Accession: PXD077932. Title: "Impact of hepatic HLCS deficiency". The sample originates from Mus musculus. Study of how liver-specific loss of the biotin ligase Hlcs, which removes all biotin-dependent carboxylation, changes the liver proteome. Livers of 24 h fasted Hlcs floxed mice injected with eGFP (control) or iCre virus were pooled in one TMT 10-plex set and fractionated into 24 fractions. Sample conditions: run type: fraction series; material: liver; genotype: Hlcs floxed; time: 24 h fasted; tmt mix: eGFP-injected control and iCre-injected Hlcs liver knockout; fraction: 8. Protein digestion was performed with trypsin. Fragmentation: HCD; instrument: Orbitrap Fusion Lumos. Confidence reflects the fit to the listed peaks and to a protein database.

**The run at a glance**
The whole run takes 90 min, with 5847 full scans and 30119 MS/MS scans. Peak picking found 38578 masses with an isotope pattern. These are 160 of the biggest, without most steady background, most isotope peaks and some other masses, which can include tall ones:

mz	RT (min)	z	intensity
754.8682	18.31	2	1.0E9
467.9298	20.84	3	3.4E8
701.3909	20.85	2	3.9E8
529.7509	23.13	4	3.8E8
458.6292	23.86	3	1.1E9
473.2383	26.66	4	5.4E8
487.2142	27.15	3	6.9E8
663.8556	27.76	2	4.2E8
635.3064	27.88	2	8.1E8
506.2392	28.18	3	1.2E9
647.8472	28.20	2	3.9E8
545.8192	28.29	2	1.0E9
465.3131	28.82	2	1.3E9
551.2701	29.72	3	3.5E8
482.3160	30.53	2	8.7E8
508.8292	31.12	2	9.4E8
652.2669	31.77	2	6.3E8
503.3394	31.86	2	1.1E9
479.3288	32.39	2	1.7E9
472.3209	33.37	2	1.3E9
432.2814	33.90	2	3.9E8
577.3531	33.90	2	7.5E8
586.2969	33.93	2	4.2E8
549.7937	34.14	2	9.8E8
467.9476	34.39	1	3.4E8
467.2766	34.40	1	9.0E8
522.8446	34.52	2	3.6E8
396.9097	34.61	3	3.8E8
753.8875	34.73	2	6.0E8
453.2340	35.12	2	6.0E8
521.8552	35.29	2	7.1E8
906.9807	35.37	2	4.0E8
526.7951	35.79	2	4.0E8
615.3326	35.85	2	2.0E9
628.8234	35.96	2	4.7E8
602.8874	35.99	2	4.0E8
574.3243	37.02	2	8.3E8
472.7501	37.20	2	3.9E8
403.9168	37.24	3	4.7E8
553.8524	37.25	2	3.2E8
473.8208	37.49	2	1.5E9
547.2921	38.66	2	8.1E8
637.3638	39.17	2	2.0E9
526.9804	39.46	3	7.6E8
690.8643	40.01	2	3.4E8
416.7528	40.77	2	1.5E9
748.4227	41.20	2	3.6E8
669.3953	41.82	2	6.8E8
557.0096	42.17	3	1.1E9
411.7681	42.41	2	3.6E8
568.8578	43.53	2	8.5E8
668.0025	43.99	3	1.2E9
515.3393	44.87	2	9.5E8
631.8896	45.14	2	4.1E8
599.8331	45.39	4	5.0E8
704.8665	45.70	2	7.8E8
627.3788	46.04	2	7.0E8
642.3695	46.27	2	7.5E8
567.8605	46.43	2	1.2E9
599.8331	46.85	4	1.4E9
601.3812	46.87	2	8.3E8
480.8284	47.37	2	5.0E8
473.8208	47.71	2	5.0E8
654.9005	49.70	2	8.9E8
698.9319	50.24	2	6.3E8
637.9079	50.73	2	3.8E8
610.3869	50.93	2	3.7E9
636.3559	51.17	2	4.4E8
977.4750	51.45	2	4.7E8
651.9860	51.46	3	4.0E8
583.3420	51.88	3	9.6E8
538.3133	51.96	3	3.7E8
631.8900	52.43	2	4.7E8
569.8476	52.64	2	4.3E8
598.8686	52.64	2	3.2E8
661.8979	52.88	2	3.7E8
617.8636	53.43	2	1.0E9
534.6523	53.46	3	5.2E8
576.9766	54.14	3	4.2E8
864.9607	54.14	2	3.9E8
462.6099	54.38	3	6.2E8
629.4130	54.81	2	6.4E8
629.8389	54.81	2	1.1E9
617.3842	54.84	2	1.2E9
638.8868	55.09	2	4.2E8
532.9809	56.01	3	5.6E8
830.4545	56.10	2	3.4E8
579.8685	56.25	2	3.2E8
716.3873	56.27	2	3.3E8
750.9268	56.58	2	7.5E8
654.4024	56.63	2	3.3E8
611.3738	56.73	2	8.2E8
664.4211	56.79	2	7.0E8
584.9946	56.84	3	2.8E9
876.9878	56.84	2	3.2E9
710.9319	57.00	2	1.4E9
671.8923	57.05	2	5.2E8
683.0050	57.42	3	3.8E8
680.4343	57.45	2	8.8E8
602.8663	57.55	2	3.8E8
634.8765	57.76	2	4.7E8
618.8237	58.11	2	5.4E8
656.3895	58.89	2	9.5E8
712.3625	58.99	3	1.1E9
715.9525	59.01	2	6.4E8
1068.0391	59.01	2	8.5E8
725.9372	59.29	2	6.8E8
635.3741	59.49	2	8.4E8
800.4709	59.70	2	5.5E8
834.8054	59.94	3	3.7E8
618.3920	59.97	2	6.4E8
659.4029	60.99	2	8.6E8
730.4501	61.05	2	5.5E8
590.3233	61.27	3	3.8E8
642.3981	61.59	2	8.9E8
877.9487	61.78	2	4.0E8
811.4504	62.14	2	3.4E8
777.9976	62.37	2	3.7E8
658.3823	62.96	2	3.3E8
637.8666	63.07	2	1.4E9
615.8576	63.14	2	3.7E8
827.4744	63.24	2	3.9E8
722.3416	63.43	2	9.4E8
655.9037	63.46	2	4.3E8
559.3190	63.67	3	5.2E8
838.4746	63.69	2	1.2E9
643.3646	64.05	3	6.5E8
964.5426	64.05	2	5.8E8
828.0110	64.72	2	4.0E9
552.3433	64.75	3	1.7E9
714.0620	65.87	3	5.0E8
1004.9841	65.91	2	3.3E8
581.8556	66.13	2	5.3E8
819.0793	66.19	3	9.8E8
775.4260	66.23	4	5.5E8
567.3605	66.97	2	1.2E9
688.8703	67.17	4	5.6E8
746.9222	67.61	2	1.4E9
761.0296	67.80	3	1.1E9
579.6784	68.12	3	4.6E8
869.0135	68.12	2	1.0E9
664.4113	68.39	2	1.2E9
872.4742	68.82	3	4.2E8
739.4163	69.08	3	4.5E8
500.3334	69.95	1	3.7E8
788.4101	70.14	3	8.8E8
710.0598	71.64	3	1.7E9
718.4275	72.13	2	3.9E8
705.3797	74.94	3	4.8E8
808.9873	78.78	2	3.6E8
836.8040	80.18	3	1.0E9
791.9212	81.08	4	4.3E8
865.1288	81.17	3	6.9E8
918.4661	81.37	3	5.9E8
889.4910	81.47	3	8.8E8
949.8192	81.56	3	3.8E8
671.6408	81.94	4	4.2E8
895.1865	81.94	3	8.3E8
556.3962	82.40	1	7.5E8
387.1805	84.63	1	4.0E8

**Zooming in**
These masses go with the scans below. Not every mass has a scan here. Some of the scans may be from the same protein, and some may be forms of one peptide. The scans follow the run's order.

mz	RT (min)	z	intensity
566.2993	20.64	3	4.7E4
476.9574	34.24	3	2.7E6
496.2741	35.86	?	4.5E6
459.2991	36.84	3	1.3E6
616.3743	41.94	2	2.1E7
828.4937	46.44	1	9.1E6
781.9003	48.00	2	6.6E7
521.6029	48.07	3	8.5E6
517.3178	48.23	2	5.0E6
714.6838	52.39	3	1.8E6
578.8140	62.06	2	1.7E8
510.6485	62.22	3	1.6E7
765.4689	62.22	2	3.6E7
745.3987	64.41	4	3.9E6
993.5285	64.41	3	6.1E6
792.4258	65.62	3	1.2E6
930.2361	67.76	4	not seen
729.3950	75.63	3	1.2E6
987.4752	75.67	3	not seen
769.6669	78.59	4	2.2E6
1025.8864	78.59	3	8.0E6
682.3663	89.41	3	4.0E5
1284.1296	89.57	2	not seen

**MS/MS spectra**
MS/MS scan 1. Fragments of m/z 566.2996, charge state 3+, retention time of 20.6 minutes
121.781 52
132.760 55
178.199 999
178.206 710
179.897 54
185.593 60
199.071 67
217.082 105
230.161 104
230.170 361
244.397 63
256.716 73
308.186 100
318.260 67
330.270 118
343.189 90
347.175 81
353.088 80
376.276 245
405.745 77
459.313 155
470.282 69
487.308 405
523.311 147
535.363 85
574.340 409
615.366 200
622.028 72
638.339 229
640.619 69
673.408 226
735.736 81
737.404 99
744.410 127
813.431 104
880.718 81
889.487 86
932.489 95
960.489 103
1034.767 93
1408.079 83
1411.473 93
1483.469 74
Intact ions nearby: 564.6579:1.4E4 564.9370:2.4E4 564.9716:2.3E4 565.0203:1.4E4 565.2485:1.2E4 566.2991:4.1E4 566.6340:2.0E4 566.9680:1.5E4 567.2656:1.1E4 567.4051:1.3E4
Interpreted peaks:
376.276 y1 +K(tmt)
523.311 y2 +M(ox)
638.339 y3 +D
737.404 y4 +V
487.308 b2 +K(tmt)E
615.366 b3 +Q
308.186 b3++
744.410 b4 +E
960.489 b6 +SE
574.340 y3-CH4SO
673.408 y4-CH4SO
889.487 y6-CH4SO
470.282 b2-NH3
813.431 b5-H2O
330.270 a1
459.313 a2
932.489 a6
230.170 cleaved tag
Peptide: K(tmt)EQESEVDM(ox)K(tmt) (confidence 90%)
Protein: NADH dehydrogenase [ubiquinone] iron-sulfur protein 8, mitochondrial (Ndufs8, Q8K3J1)

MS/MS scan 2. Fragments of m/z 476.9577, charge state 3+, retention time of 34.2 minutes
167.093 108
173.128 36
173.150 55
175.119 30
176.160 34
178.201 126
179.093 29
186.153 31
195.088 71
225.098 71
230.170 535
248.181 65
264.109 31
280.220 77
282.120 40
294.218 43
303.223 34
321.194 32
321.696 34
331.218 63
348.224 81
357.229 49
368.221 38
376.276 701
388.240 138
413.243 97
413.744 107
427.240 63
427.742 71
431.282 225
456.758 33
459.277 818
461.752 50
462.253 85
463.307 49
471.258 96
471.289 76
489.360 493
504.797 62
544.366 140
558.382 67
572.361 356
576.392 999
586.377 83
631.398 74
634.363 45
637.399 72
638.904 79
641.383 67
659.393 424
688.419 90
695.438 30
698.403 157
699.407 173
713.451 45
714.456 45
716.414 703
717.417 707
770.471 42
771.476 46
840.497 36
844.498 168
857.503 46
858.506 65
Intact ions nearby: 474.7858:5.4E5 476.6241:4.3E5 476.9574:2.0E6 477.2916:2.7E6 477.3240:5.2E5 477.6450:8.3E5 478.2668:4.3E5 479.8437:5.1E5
Interpreted peaks:
376.276 y1 +K(tmt)
489.360 y2 +L
576.392 y3 +S
713.451 y4 +H
357.229 y4++
770.471 y5 +G
857.503 y6 +S
331.218 b1 +(tmt)-T
388.240 b2 +G
459.277 b3 +A
572.361 b4 +I
659.393 b5 +S
716.414 b6 +G
427.240 b7++ +H
558.382 y3-H2O
695.438 y4-H2O
348.224 y4-H2O++
641.383 b5-H2O
698.403 b6-H2O
461.752 b8-H2O++
303.223 a1
431.282 a3
544.366 a4
631.398 a5
688.419 a6
167.093 int. GH-CO
195.088 int. GH
225.098 int. HS
264.109 int. SGH-H2O
282.120 int. SGH
230.170 cleaved tag
Peptide: (tmt)-TGAISGHSLK(tmt) (confidence 99%)
Protein: Plasma kallikrein (Klkb1, P26262)

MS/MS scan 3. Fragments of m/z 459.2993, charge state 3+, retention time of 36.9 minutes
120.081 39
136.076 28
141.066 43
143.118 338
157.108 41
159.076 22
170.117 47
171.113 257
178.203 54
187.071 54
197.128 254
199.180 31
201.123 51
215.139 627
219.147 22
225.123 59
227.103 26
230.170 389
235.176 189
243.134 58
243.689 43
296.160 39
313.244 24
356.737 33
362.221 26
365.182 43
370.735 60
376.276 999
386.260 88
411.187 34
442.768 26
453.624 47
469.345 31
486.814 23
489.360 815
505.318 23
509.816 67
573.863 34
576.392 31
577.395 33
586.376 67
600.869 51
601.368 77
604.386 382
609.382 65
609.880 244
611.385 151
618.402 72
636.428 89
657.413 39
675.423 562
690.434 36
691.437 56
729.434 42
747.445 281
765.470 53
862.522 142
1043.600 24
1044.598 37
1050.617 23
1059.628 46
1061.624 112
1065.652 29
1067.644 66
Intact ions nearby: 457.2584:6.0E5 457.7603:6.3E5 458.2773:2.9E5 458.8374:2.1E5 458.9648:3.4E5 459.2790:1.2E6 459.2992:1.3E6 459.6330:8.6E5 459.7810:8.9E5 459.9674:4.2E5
Interpreted peaks:
376.276 y1 +K(tmt)
489.360 y2 +L
636.428 y3 +F
765.470 y4 +E
862.522 y5 +P
370.735 b4++
362.221 b4-NH3++
453.624 p-NH3+++
120.081 imm F
230.170 cleaved tag
Peptide: RK(tmt)PEFLK(tmt) (confidence 99%)
Protein: Glutathione S-transferase Mu 6 (Gstm6, O35660)

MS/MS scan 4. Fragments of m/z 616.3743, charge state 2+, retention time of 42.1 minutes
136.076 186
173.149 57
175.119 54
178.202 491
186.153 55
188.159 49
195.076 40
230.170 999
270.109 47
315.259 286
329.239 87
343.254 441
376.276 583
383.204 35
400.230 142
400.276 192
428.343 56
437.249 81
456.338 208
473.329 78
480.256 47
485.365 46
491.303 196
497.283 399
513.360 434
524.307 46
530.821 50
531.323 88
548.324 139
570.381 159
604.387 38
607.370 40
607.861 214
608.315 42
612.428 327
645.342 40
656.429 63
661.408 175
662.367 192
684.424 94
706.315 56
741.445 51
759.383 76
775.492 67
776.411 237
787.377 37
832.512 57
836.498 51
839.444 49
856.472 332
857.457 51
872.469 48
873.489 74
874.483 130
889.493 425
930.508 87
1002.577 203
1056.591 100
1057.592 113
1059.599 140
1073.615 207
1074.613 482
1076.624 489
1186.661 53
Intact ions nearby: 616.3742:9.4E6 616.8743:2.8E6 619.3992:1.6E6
Interpreted peaks:
376.276 y1 +K(tmt)
491.303 y2 +D
548.324 y3 +G
662.367 y4 +N
776.411 y5 +N
889.493 y6 +L
343.254 b1 +(tmt)-L
456.338 b2 +L
570.381 b3 +N
684.424 b4 +N
741.445 b5 +G
856.472 b6 +D
645.342 y4-NH3
759.383 y5-NH3
872.469 y6-NH3
839.444 b6-NH3
315.259 a1
428.343 a2
656.429 a4
607.370 p-H2O++
607.861 p-NH3++
230.170 cleaved tag
Peptide: (tmt)-LLNNGDK(tmt) (confidence 99%)
Protein: NADH dehydrogenase [ubiquinone] iron-sulfur protein 8, mitochondrial (Ndufs8, Q8K3J1)

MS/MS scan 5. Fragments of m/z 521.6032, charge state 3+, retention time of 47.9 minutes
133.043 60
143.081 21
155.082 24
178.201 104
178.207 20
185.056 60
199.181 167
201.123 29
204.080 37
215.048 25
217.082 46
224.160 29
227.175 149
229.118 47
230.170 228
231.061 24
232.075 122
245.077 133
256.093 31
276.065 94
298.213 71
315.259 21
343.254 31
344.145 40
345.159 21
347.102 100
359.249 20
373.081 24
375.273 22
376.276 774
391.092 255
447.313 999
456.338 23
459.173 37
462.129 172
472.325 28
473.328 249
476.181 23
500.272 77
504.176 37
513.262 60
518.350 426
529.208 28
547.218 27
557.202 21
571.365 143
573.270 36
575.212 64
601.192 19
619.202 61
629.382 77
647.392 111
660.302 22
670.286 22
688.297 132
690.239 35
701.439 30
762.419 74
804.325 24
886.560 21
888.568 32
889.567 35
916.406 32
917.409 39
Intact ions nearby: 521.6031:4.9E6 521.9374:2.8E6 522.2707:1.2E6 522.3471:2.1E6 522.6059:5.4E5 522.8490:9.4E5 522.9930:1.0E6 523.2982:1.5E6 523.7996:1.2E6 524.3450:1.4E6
Interpreted peaks:
376.276 y1 +K(tmt)
447.313 y2 +A
224.160 y2++
518.350 y3 +A
647.392 y4 +E
762.419 y5 +D
227.175 b2 +IL
298.213 b3 +A
573.270 b5 +C(cam)D
688.297 b6 +D
916.406 b8 +LD
359.249 y1-NH3
629.382 y4-H2O
660.302 y10-NH3++
670.286 b6-H2O
199.181 a2
143.081 int. AA
201.123 int. DL-CO
204.080 int. AC(cam)-CO
217.082 int. DE-CO
229.118 int. DL
231.061 int. DD
232.075 int. AC(cam)
245.077 int. DE
276.065 int. C(cam)D
344.145 int. DDL
345.159 int. LAC(cam)
347.102 int. AC(cam)D
391.092 int. C(cam)DD
459.173 int. DDLD
462.129 int. AC(cam)DD
504.176 int. C(cam)DDL
133.043 imm C(cam)
230.170 cleaved tag
Peptide: ILAC(cam)DDLDEAAK(tmt) (confidence 99%)
Protein: Succinate--CoA ligase [ADP-forming] subunit beta, mitochondrial (Sucla2, Q9Z2I9)

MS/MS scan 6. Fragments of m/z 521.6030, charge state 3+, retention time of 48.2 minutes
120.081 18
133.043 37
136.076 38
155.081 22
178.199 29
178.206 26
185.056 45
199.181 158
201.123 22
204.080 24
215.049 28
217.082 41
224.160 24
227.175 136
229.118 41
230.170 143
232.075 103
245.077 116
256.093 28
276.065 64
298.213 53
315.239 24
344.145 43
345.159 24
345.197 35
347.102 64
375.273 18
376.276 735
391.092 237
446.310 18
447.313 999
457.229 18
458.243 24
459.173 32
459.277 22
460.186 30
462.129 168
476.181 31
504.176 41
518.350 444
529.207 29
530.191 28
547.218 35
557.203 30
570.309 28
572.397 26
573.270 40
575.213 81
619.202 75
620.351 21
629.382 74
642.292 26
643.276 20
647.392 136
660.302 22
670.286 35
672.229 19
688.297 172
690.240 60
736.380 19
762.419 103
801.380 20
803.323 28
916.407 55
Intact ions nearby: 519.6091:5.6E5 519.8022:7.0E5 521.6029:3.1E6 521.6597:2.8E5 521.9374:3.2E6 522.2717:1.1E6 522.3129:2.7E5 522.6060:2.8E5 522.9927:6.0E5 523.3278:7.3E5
Same precursor as scan 5 and at about the same time. Shared peaks include scan 5's b6, b8, y1, y2, y2++, y3, y4 and y5.
Interpreted peaks:
376.276 y1 +K(tmt)
447.313 y2 +A
224.160 y2++
518.350 y3 +A
647.392 y4 +E
762.419 y5 +D
227.175 b2 +IL
298.213 b3 +A
458.243 b4 +C(cam)
573.270 b5 +D
688.297 b6 +D
801.380 b7 +L
916.407 b8 +D
629.382 y4-H2O
660.302 y10-NH3++
670.286 b6-H2O
199.181 a2
201.123 int. DL-CO
204.080 int. AC(cam)-CO
217.082 int. DE-CO
229.118 int. DL
232.075 int. AC(cam)
245.077 int. DE
276.065 int. C(cam)D
344.145 int. DDL
345.159 int. LAC(cam)
347.102 int. AC(cam)D
391.092 int. C(cam)DD
459.173 int. DDLD
460.186 int. LAC(cam)D
462.129 int. AC(cam)DD
504.176 int. C(cam)DDL
133.043 imm C(cam)
230.170 cleaved tag
Peptide: ILAC(cam)DDLDEAAK(tmt) (confidence 99%)
Protein: Succinate--CoA ligase [ADP-forming] subunit beta, mitochondrial (Sucla2, Q9Z2I9)

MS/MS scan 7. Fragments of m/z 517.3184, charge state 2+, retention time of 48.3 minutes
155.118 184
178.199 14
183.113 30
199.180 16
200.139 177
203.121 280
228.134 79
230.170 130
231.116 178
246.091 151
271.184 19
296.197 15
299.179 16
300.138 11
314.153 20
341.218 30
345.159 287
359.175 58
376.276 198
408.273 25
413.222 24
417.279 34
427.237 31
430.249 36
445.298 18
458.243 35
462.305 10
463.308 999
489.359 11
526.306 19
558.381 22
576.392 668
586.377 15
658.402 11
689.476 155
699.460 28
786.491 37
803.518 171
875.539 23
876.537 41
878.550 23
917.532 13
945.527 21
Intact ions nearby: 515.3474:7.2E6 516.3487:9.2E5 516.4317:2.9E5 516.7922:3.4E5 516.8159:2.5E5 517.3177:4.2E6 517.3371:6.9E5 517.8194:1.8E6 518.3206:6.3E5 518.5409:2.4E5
Interpreted peaks:
376.276 y1 +K(tmt)
463.308 y2 +S
576.392 y3 +I
689.476 y4 +L
803.518 y5 +N
231.116 b2 +VM
345.159 b3 +N
458.243 b4 +L
445.298 y2-H2O
558.381 y3-H2O
786.491 y5-NH3
917.532 y6-NH3
203.121 a2
430.249 a4
200.139 int. NL-CO
228.134 int. NL
246.091 int. MN
341.218 int. NLI
359.175 int. MNL
230.170 cleaved tag
Peptide: VMNLISK(tmt) (confidence 99%)
Protein: Hsc70-interacting protein (St13, Q99L47)

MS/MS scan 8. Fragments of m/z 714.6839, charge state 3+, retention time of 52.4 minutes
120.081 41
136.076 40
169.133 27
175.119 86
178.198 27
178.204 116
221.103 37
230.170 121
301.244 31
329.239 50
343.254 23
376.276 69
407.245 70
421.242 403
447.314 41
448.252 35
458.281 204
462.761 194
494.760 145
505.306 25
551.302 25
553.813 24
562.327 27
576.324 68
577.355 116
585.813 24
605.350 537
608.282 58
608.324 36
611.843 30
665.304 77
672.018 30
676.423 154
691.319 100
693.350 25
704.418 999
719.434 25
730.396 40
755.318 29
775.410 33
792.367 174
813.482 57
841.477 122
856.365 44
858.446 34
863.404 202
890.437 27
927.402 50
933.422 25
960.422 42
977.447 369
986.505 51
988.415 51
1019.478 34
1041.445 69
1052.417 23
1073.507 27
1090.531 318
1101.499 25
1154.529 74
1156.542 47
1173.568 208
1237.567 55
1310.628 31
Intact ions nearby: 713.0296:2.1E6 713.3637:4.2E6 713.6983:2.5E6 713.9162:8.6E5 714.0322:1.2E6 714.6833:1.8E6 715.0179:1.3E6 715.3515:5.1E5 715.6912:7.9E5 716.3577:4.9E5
Interpreted peaks:
175.119 y1 +R
448.252 y4 +ATT
608.282 y5 +C(cam)
755.318 y6 +M(ox)
856.365 y7 +T
927.402 y8 +A
1041.445 y9 +N
1154.529 y10 +L
329.239 b1 +(tmt)-V
458.281 b2 +E
605.350 b3 +F
704.418 b4 +V
841.477 b5 +H
421.242 b5++
494.760 b6++ +M(ox)
551.302 b7++ +L
608.324 b8++ +N
691.319 y6-CH4SO
792.367 y7-CH4SO
863.404 y8-CH4SO
977.447 y9-CH4SO
1090.531 y10-CH4SO
1237.567 y11-CH4SO
301.244 a1
577.355 a3
676.423 a4
813.482 a5
693.350 p-CH4SO+++
120.081 imm F
230.170 cleaved tag
Peptide: (tmt)-VEFVHM(ox)LNATM(ox)C(cam)ATTR (confidence 99%)
Protein: Serine--tRNA ligase, cytoplasmic (Sars1, P26638)

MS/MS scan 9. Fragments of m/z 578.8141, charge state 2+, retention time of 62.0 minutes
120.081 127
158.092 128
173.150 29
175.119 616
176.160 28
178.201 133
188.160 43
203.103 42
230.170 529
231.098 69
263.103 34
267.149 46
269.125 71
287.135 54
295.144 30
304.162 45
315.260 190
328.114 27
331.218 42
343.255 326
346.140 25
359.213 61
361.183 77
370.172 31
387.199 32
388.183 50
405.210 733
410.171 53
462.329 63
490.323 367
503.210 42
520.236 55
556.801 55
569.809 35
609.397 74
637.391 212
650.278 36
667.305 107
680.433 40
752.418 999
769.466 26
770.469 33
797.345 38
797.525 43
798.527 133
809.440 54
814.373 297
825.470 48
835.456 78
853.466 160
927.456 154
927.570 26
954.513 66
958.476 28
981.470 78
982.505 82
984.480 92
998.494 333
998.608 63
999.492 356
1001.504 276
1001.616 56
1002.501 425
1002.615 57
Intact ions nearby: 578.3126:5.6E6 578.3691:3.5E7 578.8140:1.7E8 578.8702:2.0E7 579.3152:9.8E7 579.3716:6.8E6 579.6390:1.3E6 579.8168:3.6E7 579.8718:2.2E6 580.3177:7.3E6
Interpreted peaks:
175.119 y1 +R
304.162 y2 +E
405.210 y3 +T
520.236 y4 +D
667.305 y5 +F
814.373 y6 +F
343.255 b1 +(tmt)-L
490.323 b2 +F
637.391 b3 +F
752.418 b4 +D
853.466 b5 +T
982.505 b6 +E
158.092 y1-NH3
287.135 y2-NH3
387.199 y3-H2O
388.183 y3-NH3
503.210 y4-NH3
650.278 y5-NH3
797.345 y6-NH3
835.456 b5-H2O
315.260 a1
462.329 a2
609.397 a3
825.470 a5
954.513 a6
569.809 p-H2O++
203.103 int. TE-CO
231.098 int. TE
263.103 int. FD
267.149 int. FF-CO
295.144 int. FF
410.171 int. FFD
120.081 imm F
230.170 cleaved tag
Peptide: (tmt)-LFFDTER (confidence 99%)
Protein: 5-hydroxyisourate hydrolase (Urah, Q9CRB3)

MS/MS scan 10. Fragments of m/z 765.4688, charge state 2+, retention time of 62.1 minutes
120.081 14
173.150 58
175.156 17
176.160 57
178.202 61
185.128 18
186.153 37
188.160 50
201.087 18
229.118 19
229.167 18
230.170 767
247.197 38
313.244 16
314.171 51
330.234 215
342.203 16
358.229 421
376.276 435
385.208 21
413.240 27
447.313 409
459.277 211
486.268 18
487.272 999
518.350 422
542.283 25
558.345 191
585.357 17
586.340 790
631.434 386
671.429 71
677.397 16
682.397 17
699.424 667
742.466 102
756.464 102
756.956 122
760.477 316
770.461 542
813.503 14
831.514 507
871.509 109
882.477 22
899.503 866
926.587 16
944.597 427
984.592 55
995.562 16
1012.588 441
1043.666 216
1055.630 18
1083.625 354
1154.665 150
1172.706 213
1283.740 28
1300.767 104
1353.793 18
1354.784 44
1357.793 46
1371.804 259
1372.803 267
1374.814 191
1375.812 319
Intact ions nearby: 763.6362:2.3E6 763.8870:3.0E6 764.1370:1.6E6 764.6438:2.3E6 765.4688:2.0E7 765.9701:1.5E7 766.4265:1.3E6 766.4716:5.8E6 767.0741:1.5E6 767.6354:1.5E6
Interpreted peaks:
376.276 y1 +K(tmt)
447.313 y2 +A
518.350 y3 +A
631.434 y4 +L
760.477 y5 +E
831.514 y6 +A
944.597 y7 +L
1043.666 y8 +V
1172.706 y9 +E
358.229 b1 +(tmt)-Q
487.272 b2 +E
586.340 b3 +V
699.424 b4 +L
770.461 b5 +A
899.503 b6 +E
1012.588 b7 +L
1083.625 b8 +A
1154.665 b9 +A
742.466 y5-H2O
813.503 y6-H2O
926.587 y7-H2O
682.397 b4-NH3
882.477 b6-NH3
995.562 b7-NH3
330.234 a1
459.277 a2
558.345 a3
671.429 a4
871.509 a6
984.592 a7
1055.630 a8
756.464 p-H2O++
756.956 p-NH3++
185.128 int. LA
201.087 int. AE
229.118 int. EV
314.171 int. LAE
342.203 int. EVL
385.208 int. AELA
413.240 int. EVLA
230.170 cleaved tag
Peptide: (tmt)-QEVLAELAAK(tmt) (confidence 99%)
Protein: Alanine aminotransferase 1 (Gpt, Q8QZR5)

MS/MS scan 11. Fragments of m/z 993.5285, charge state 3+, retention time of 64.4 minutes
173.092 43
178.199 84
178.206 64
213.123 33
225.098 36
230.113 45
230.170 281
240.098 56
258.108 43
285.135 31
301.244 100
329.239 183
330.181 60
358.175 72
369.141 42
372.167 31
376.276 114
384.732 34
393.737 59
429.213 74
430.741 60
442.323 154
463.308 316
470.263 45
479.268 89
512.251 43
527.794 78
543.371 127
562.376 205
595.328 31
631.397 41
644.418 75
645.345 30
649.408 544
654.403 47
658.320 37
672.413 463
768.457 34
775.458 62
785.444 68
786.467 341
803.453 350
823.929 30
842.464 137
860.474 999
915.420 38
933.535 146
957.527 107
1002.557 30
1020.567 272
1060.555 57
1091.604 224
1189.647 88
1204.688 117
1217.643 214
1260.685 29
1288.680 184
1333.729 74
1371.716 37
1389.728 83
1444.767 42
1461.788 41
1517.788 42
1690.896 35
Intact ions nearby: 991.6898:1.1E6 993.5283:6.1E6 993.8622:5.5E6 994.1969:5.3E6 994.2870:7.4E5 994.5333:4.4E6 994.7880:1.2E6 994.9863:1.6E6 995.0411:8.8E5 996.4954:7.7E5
Interpreted peaks:
376.276 y1 +K(tmt)
463.308 y2 +S
562.376 y3 +V
649.408 y4 +S
786.467 y5 +H
393.737 y5++
933.535 y6 +F
1020.567 y7 +S
1091.604 y8 +A
1204.688 y9 +L
1333.729 y10 +E
1461.788 y11 +Q
1690.896 y13 +TQ
329.239 b1 +(tmt)-V
442.323 b2 +L
543.371 b3 +T
672.413 b4 +E
803.453 b5 +M
860.474 b6 +G
957.527 b7 +P
1217.643 b9 +PY
1288.680 b10 +A
1389.728 b11 +T
1517.788 b12 +Q
631.397 y4-H2O
768.457 y5-H2O
384.732 y5-H2O++
1002.557 y7-H2O
1444.767 y11-NH3
654.403 b4-H2O
785.444 b5-H2O
842.464 b6-H2O
1371.716 b11-H2O
301.244 a1
644.418 a4
775.458 a5
1189.647 a9
1260.685 a10
173.092 int. AT
225.098 int. HS
230.113 int. TQ
240.098 int. QE-H2O
258.108 int. QE
285.135 int. FH
358.175 int. PPY
372.167 int. SFH
429.213 int. PPYA
658.320 int. PPYATQ
230.170 cleaved tag
Peptide: (tmt)-VLTEMGPPYATQQELASFHSVSK(tmt) (confidence 99%)
Protein: Alanine aminotransferase 1 (Gpt, Q8QZR5)

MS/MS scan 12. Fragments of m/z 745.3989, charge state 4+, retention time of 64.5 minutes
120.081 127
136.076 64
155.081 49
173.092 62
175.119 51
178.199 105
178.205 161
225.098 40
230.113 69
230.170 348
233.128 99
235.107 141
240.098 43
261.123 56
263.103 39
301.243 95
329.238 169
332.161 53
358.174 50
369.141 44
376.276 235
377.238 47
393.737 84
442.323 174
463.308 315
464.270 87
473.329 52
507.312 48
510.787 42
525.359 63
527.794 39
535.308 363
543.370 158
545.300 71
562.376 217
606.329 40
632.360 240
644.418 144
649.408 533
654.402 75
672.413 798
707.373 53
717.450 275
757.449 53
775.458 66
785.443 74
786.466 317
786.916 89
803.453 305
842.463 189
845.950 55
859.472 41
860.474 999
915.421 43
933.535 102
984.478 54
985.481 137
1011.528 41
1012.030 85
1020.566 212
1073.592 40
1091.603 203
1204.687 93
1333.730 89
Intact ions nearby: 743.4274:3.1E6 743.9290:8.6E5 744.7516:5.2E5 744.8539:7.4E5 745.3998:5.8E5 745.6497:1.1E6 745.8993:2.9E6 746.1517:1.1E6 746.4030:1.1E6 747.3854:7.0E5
The same neutral mass as scan 11, in a different charge state and at about the same time. The peaks in common include that scan's y4, y5, y5++, y6, y7, y8, y9 and y10.
Interpreted peaks:
376.276 y1 +K(tmt)
463.308 y2 +S
562.376 y3 +V
649.408 y4 +S
786.466 y5 +H
393.737 y5++
933.535 y6 +F
1020.566 y7 +S
510.787 y7++
1091.603 y8 +A
1204.687 y9 +L
1333.730 y10 +E
845.950 y13++ +TQQ
1011.528 y16++ +PYA
329.238 b1 +(tmt)-V
442.323 b2 +L
543.370 b3 +T
672.413 b4 +E
803.453 b5 +M
860.474 b6 +G
1073.592 y8-H2O
786.916 y12-NH3++
525.359 b3-H2O
654.402 b4-H2O
785.443 b5-H2O
842.463 b6-H2O
301.243 a1
644.418 a4
775.458 a5
155.081 int. GP
173.092 int. AT
225.098 int. HS
230.113 int. TQ
233.128 int. PY-CO
235.107 int. YA
261.123 int. PY
332.161 int. PYA
358.174 int. PPY
120.081 imm F
136.076 imm Y
230.170 cleaved tag
1012.030 y16++ iso1
Peptide: (tmt)-VLTEMGPPYATQQELASFHSVSK(tmt) (confidence 99%)
Protein: Alanine aminotransferase 1 (Gpt, Q8QZR5)

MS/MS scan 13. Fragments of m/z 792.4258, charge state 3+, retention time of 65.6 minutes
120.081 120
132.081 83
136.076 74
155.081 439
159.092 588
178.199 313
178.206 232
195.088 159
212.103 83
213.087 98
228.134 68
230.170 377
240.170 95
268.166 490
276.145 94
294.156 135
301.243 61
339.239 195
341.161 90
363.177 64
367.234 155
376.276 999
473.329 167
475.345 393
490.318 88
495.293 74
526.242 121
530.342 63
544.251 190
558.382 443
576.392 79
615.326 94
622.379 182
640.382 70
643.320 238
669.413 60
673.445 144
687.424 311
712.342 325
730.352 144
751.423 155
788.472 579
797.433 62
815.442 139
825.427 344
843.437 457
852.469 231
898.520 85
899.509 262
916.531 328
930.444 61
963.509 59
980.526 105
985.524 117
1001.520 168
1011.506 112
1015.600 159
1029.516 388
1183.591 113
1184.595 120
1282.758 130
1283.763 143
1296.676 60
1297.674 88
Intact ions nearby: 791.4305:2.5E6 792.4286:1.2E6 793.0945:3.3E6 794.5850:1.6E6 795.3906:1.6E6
Interpreted peaks:
376.276 y1 +K(tmt)
475.345 y2 +V
622.379 y3 +M(ox)
751.423 y4 +E
852.469 y5 +T
980.526 y6 +Q
195.088 b2 +HG
294.156 b3 +V
544.251 b5 +SY
643.320 b6 +V
730.352 b7 +S
843.437 b8 +L
1029.516 b9 +W
1183.591 b11 +PG
1296.676 b12 +L
558.382 y3-CH4SO
687.424 y4-CH4SO
788.472 y5-CH4SO
916.531 y6-CH4SO
963.509 y6-NH3
1015.600 y7-CH4SO
1282.758 y10-CH4SO
276.145 b3-H2O
363.177 b4-H2O
526.242 b5-H2O
712.342 b7-H2O
825.427 b8-H2O
1011.506 b9-H2O
615.326 a6
815.442 a8
1001.520 a9
155.081 int. PG
228.134 int. VQ
268.166 int. PGL
341.161 int. WPG
367.234 int. PGLV
495.293 int. PGLVQ
136.076 imm Y
159.092 imm W
230.170 cleaved tag
1184.595 b11 iso1
1283.763 y10-CH4SO iso1
1297.674 b12 iso1
Peptide: HGVSYVSLWPGLVQTEM(ox)VK(tmt) (confidence 99%)
Protein: Dehydrogenase/reductase SDR family member 1 (Dhrs1, Q99L04)

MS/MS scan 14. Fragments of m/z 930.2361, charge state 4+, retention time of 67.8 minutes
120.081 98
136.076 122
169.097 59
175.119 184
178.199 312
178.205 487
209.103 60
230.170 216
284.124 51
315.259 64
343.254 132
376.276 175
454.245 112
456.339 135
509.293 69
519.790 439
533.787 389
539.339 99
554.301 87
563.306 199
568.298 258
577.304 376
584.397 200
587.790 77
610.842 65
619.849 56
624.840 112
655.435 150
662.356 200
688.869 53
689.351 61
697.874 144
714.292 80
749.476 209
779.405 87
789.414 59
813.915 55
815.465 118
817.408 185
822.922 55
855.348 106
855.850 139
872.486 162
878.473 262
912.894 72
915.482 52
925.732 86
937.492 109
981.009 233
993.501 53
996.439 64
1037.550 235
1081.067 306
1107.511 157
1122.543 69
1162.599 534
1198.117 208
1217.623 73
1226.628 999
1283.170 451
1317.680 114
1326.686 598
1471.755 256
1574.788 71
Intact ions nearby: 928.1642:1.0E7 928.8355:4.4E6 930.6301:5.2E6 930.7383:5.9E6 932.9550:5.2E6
Interpreted peaks:
175.119 y1 +R
779.405 y6
878.473 y7 +V
993.501 y8 +D
1122.543 y9 +E
937.492 y16++
981.009 y17++ +S
1037.550 y18++ +I
1081.067 y19++ +S
1162.599 y20++ +Y
1198.117 y21++ +A
1226.628 y22++ +G
1283.170 y23++ +L
1326.686 y24++ +S
343.254 b1 +(tmt)-I
456.339 b2 +L
584.397 b3 +Q
655.435 b4 +A
815.465 b5 +C(cam)
872.486 b6 +G
533.787 b8++ +GH
577.304 b9++ +S
662.356 b11++ +LG
697.874 b12++ +A
822.922 b14++ +YS
1471.755 y12-NH3
1217.623 y22-H2O++
1317.680 y24-H2O++
568.298 b9-H2O++
624.840 b10-H2O++
688.869 b12-H2O++
813.915 b14-H2O++
315.259 a1
925.732 p-H2O++++
136.076 imm Y
230.170 cleaved tag
Peptide: (tmt)-ILQAC(cam)GGHSLGAYSISSGIQPIREDVAQYIER (confidence 99%)
Protein: Alanine aminotransferase 1 (Gpt, Q8QZR5)

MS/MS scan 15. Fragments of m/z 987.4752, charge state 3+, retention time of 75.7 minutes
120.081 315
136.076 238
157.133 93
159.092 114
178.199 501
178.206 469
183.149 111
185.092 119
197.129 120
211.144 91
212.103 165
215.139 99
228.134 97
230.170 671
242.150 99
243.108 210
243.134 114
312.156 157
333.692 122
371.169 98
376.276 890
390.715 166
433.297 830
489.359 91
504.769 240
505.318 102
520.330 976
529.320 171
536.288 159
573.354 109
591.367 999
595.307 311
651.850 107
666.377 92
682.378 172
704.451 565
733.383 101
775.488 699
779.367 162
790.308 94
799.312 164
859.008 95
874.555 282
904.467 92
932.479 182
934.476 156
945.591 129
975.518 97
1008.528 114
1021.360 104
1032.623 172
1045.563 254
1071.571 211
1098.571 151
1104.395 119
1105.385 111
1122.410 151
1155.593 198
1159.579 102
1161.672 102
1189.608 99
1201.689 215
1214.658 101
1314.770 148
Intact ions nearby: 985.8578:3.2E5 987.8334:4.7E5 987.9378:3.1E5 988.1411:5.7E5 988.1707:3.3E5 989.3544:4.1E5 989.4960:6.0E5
Interpreted peaks:
376.276 y1 +K(tmt)
433.297 y2 +G
520.330 y3 +S
591.367 y4 +A
704.451 y5 +I
775.488 y6 +A
874.555 y7 +V
945.591 y8 +A
1032.623 y9 +S
1161.672 y10 +E
243.108 b2 +NQ
371.169 b4 +GA
1021.360 b9
1122.410 b10 +T
573.354 y4-H2O
1104.395 b10-H2O
1105.385 b10-NH3
215.139 int. LE-CO
242.150 int. GAL
243.134 int. LE
120.081 imm F
159.092 imm W
230.170 cleaved tag
Peptide: NQGAC(cam)GSC(cam)WTFSTTGALESAVAIASGK(tmt) (confidence 99%)
Protein: Pro-cathepsin H (Ctsh, P49935)

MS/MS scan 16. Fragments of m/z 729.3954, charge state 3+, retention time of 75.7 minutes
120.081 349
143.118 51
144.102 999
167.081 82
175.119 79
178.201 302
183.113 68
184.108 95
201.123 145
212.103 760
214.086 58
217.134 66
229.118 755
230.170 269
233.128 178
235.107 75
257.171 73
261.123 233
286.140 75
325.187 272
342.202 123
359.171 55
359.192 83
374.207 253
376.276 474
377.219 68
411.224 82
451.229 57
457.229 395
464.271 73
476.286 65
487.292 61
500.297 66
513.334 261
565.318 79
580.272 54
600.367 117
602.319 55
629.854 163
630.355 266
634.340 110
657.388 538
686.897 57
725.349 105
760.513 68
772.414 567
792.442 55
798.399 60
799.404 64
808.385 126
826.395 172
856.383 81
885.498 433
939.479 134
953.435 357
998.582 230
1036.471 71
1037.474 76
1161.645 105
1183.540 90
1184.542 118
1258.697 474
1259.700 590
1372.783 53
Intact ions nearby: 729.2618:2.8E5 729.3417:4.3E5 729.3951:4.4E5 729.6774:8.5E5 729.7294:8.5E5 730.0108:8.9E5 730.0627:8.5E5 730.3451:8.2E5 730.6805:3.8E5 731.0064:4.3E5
Interpreted peaks:
376.276 y1 +K(tmt)
513.334 y2 +H
257.171 y2++
600.367 y3 +S
657.388 y4 +G
772.414 y5 +D
885.498 y6 +I
998.582 y7 +L
1161.645 y8 +Y
1258.697 y9 +P
629.854 y9++
229.118 b2 +LD
342.202 b3 +L
457.229 b4 +D
201.123 a2
184.108 int. PN-CO
212.103 int. PN
233.128 int. PY-CO
261.123 int. PY
286.140 int. IDG
325.187 int. PNL
359.171 int. FPN
374.207 int. LPY
487.292 int. LPYL
602.319 int. PYLID
120.081 imm F
230.170 cleaved tag
1259.700 y9 iso1
Peptide: LDLDFPNLPYLIDGSHK(tmt) (confidence 99%)
Protein: Glutathione S-transferase Mu 6 (Gstm6, O35660)

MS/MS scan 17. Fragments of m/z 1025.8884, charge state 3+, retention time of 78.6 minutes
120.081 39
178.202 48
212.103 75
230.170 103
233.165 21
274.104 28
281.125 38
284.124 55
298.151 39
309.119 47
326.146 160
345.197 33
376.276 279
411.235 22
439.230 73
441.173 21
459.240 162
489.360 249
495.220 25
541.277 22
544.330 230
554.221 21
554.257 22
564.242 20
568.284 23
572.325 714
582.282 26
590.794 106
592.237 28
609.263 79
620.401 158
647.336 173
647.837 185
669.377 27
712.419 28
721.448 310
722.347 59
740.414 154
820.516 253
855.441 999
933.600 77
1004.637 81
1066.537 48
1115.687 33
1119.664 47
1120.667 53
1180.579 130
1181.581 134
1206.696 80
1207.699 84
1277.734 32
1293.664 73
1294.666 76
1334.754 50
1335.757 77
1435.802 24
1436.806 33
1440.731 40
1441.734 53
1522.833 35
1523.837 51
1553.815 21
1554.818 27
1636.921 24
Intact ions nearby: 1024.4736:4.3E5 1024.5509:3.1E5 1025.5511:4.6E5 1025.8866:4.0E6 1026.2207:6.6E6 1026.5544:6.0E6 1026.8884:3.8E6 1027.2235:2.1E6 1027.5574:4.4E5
Interpreted peaks:
376.276 y1 +K(tmt)
489.360 y2 +L
620.401 y3 +M
721.448 y4 +T
820.516 y5 +V
933.600 y6 +I
1004.637 y7 +A
1119.664 y8 +D
1206.696 y9 +S
1277.734 y10 +A
1334.754 y11 +G
1435.802 y12 +T
1522.833 y13 +S
345.197 b1 +(tmt)-D
459.240 b3 +GG
572.325 b4 +I
669.377 b5 +P
740.414 b6 +A
855.441 b7 +D
1066.537 b9 +PN
1180.579 b10 +N
1293.664 b11 +I
1440.731 b12 +F
1553.815 b13 +L
544.330 a4
712.419 a6
212.103 int. PN
274.104 int. ASD
284.124 int. PAD
326.146 int. PNN
439.230 int. PNNI
441.173 int. DPNN
495.220 int. PADPN
609.263 int. PADPNN
120.081 imm F
230.170 cleaved tag
1120.667 y8 iso1
1181.581 b10 iso1
1207.699 y9 iso1
1294.666 b11 iso1
1335.757 y11 iso1
1436.806 y12 iso1
1441.734 b12 iso1
1523.837 y13 iso1
1554.818 b13 iso1
Peptide: (tmt)-DGGIPADPNNIFLSTGASDAIVTMLK(tmt) (confidence 99%)
Protein: Alanine aminotransferase 1 (Gpt, Q8QZR5)

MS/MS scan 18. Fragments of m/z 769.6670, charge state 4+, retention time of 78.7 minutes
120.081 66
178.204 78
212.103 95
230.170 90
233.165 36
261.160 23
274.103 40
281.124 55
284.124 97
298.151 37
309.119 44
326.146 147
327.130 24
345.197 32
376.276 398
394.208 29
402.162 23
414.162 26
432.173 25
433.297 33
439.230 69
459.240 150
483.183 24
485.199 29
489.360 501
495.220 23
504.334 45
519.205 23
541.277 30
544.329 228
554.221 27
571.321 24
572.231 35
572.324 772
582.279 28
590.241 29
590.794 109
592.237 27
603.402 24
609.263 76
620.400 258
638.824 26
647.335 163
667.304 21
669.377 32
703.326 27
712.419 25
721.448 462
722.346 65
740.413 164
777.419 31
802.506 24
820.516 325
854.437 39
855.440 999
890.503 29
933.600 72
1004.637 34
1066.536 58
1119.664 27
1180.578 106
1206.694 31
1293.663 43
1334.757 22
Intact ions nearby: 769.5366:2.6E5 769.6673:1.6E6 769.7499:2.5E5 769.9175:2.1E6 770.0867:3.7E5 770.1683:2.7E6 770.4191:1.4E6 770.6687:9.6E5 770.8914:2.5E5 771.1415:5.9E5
The same neutral mass as scan 17, at another charge and at about the same time. The peaks in common include that scan's y3, y4, y5, y6, y7, y8, y9 and y11.
Interpreted peaks:
376.276 y1 +K(tmt)
489.360 y2 +L
620.400 y3 +M
721.448 y4 +T
820.516 y5 +V
933.600 y6 +I
1004.637 y7 +A
1119.664 y8 +D
1206.694 y9 +S
1334.757 y11 +GA
345.197 b1 +(tmt)-D
459.240 b3 +GG
572.324 b4 +I
669.377 b5 +P
740.413 b6 +A
855.440 b7 +D
1066.536 b9 +PN
1180.578 b10 +N
1293.663 b11 +I
802.506 y5-H2O
544.329 a4
712.419 a6
212.103 int. PN
233.165 int. IF-CO
261.160 int. IF
274.103 int. ASD
284.124 int. PAD
326.146 int. PNN
327.130 int. DPN
439.230 int. PNNI
495.220 int. PADPN
609.263 int. PADPNN
120.081 imm F
230.170 cleaved tag
Peptide: (tmt)-DGGIPADPNNIFLSTGASDAIVTMLK(tmt) (confidence 99%)
Protein: Alanine aminotransferase 1 (Gpt, Q8QZR5)

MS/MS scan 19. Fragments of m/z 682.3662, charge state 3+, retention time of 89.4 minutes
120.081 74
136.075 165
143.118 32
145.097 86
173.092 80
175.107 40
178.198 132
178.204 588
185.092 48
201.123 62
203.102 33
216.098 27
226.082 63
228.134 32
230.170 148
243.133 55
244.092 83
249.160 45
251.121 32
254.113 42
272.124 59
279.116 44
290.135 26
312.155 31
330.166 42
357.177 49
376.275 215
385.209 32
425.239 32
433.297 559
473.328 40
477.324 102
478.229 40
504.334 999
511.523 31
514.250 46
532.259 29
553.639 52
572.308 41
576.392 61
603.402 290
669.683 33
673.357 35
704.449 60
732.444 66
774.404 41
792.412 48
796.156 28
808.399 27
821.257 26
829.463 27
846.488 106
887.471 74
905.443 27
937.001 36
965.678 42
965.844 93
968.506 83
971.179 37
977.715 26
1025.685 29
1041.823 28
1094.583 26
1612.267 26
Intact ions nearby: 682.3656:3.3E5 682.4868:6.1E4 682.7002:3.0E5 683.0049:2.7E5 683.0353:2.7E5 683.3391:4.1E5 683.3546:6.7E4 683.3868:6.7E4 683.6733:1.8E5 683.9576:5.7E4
Interpreted peaks: none
Peptide: no confident match

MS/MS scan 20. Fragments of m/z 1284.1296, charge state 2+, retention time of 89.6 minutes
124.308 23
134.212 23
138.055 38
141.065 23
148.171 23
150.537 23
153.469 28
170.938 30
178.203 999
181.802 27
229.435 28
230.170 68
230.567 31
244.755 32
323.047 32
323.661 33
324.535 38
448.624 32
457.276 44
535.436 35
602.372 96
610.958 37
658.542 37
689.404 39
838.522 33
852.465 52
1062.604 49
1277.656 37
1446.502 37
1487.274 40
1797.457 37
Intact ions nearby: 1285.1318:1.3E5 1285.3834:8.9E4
Interpreted peaks: none
Peptide: no peptide assigned

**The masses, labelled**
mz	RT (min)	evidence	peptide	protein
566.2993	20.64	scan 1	K(tmt)EQESEVDM(ox)K(tmt)	Ndufs8
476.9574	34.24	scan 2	(tmt)-TGAISGHSLK(tmt)	Klkb1
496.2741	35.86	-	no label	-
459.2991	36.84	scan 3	RK(tmt)PEFLK(tmt)	Gstm6
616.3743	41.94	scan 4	(tmt)-LLNNGDK(tmt)	Ndufs8
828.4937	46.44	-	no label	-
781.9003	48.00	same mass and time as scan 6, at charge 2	ILAC(cam)DDLDEAAK(tmt)	Sucla2
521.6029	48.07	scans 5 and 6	ILAC(cam)DDLDEAAK(tmt)	Sucla2
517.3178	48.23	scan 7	VMNLISK(tmt)	St13
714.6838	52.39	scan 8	(tmt)-VEFVHM(ox)LNATM(ox)C(cam)ATTR	Sars1
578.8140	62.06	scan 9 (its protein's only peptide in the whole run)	(tmt)-LFFDTER	Urah (rests on one peptide)
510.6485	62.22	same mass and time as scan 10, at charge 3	(tmt)-QEVLAELAAK(tmt)	Gpt
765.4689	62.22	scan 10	(tmt)-QEVLAELAAK(tmt)	Gpt
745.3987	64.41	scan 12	(tmt)-VLTEMGPPYATQQELASFHSVSK(tmt)	Gpt
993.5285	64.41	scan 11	(tmt)-VLTEMGPPYATQQELASFHSVSK(tmt)	Gpt
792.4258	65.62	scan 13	HGVSYVSLWPGLVQTEM(ox)VK(tmt)	Dhrs1
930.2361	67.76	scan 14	(tmt)-ILQAC(cam)GGHSLGAYSISSGIQPIREDVAQYIER	Gpt
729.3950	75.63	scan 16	LDLDFPNLPYLIDGSHK(tmt)	Gstm6
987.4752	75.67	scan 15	NQGAC(cam)GSC(cam)WTFSTTGALESAVAIASGK(tmt)	Ctsh
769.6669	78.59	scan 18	(tmt)-DGGIPADPNNIFLSTGASDAIVTMLK(tmt)	Gpt
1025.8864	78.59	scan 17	(tmt)-DGGIPADPNNIFLSTGASDAIVTMLK(tmt)	Gpt
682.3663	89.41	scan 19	no label	-
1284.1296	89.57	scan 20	no label	-

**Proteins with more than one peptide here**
- Scans 1 and 4: 2 peptides of NADH dehydrogenase [ubiquinone] iron-sulfur protein 8, mitochondrial (Ndufs8, Q8K3J1). These scans cover residues 42-51 and 190-196 of its 212 residues.
- Scans 3 and 16: 2 peptides of Glutathione S-transferase Mu 6 (Gstm6, O35660). These scans cover residues 53-69 and 123-129 of its 218 residues.
- Scans 10, 11, 12, 14, 17 and 18: 4 peptides of Alanine aminotransferase 1 (Gpt, Q8QZR5). These scans cover residues 111-142, 144-169, 292-314 and 380-389 of its 496 residues.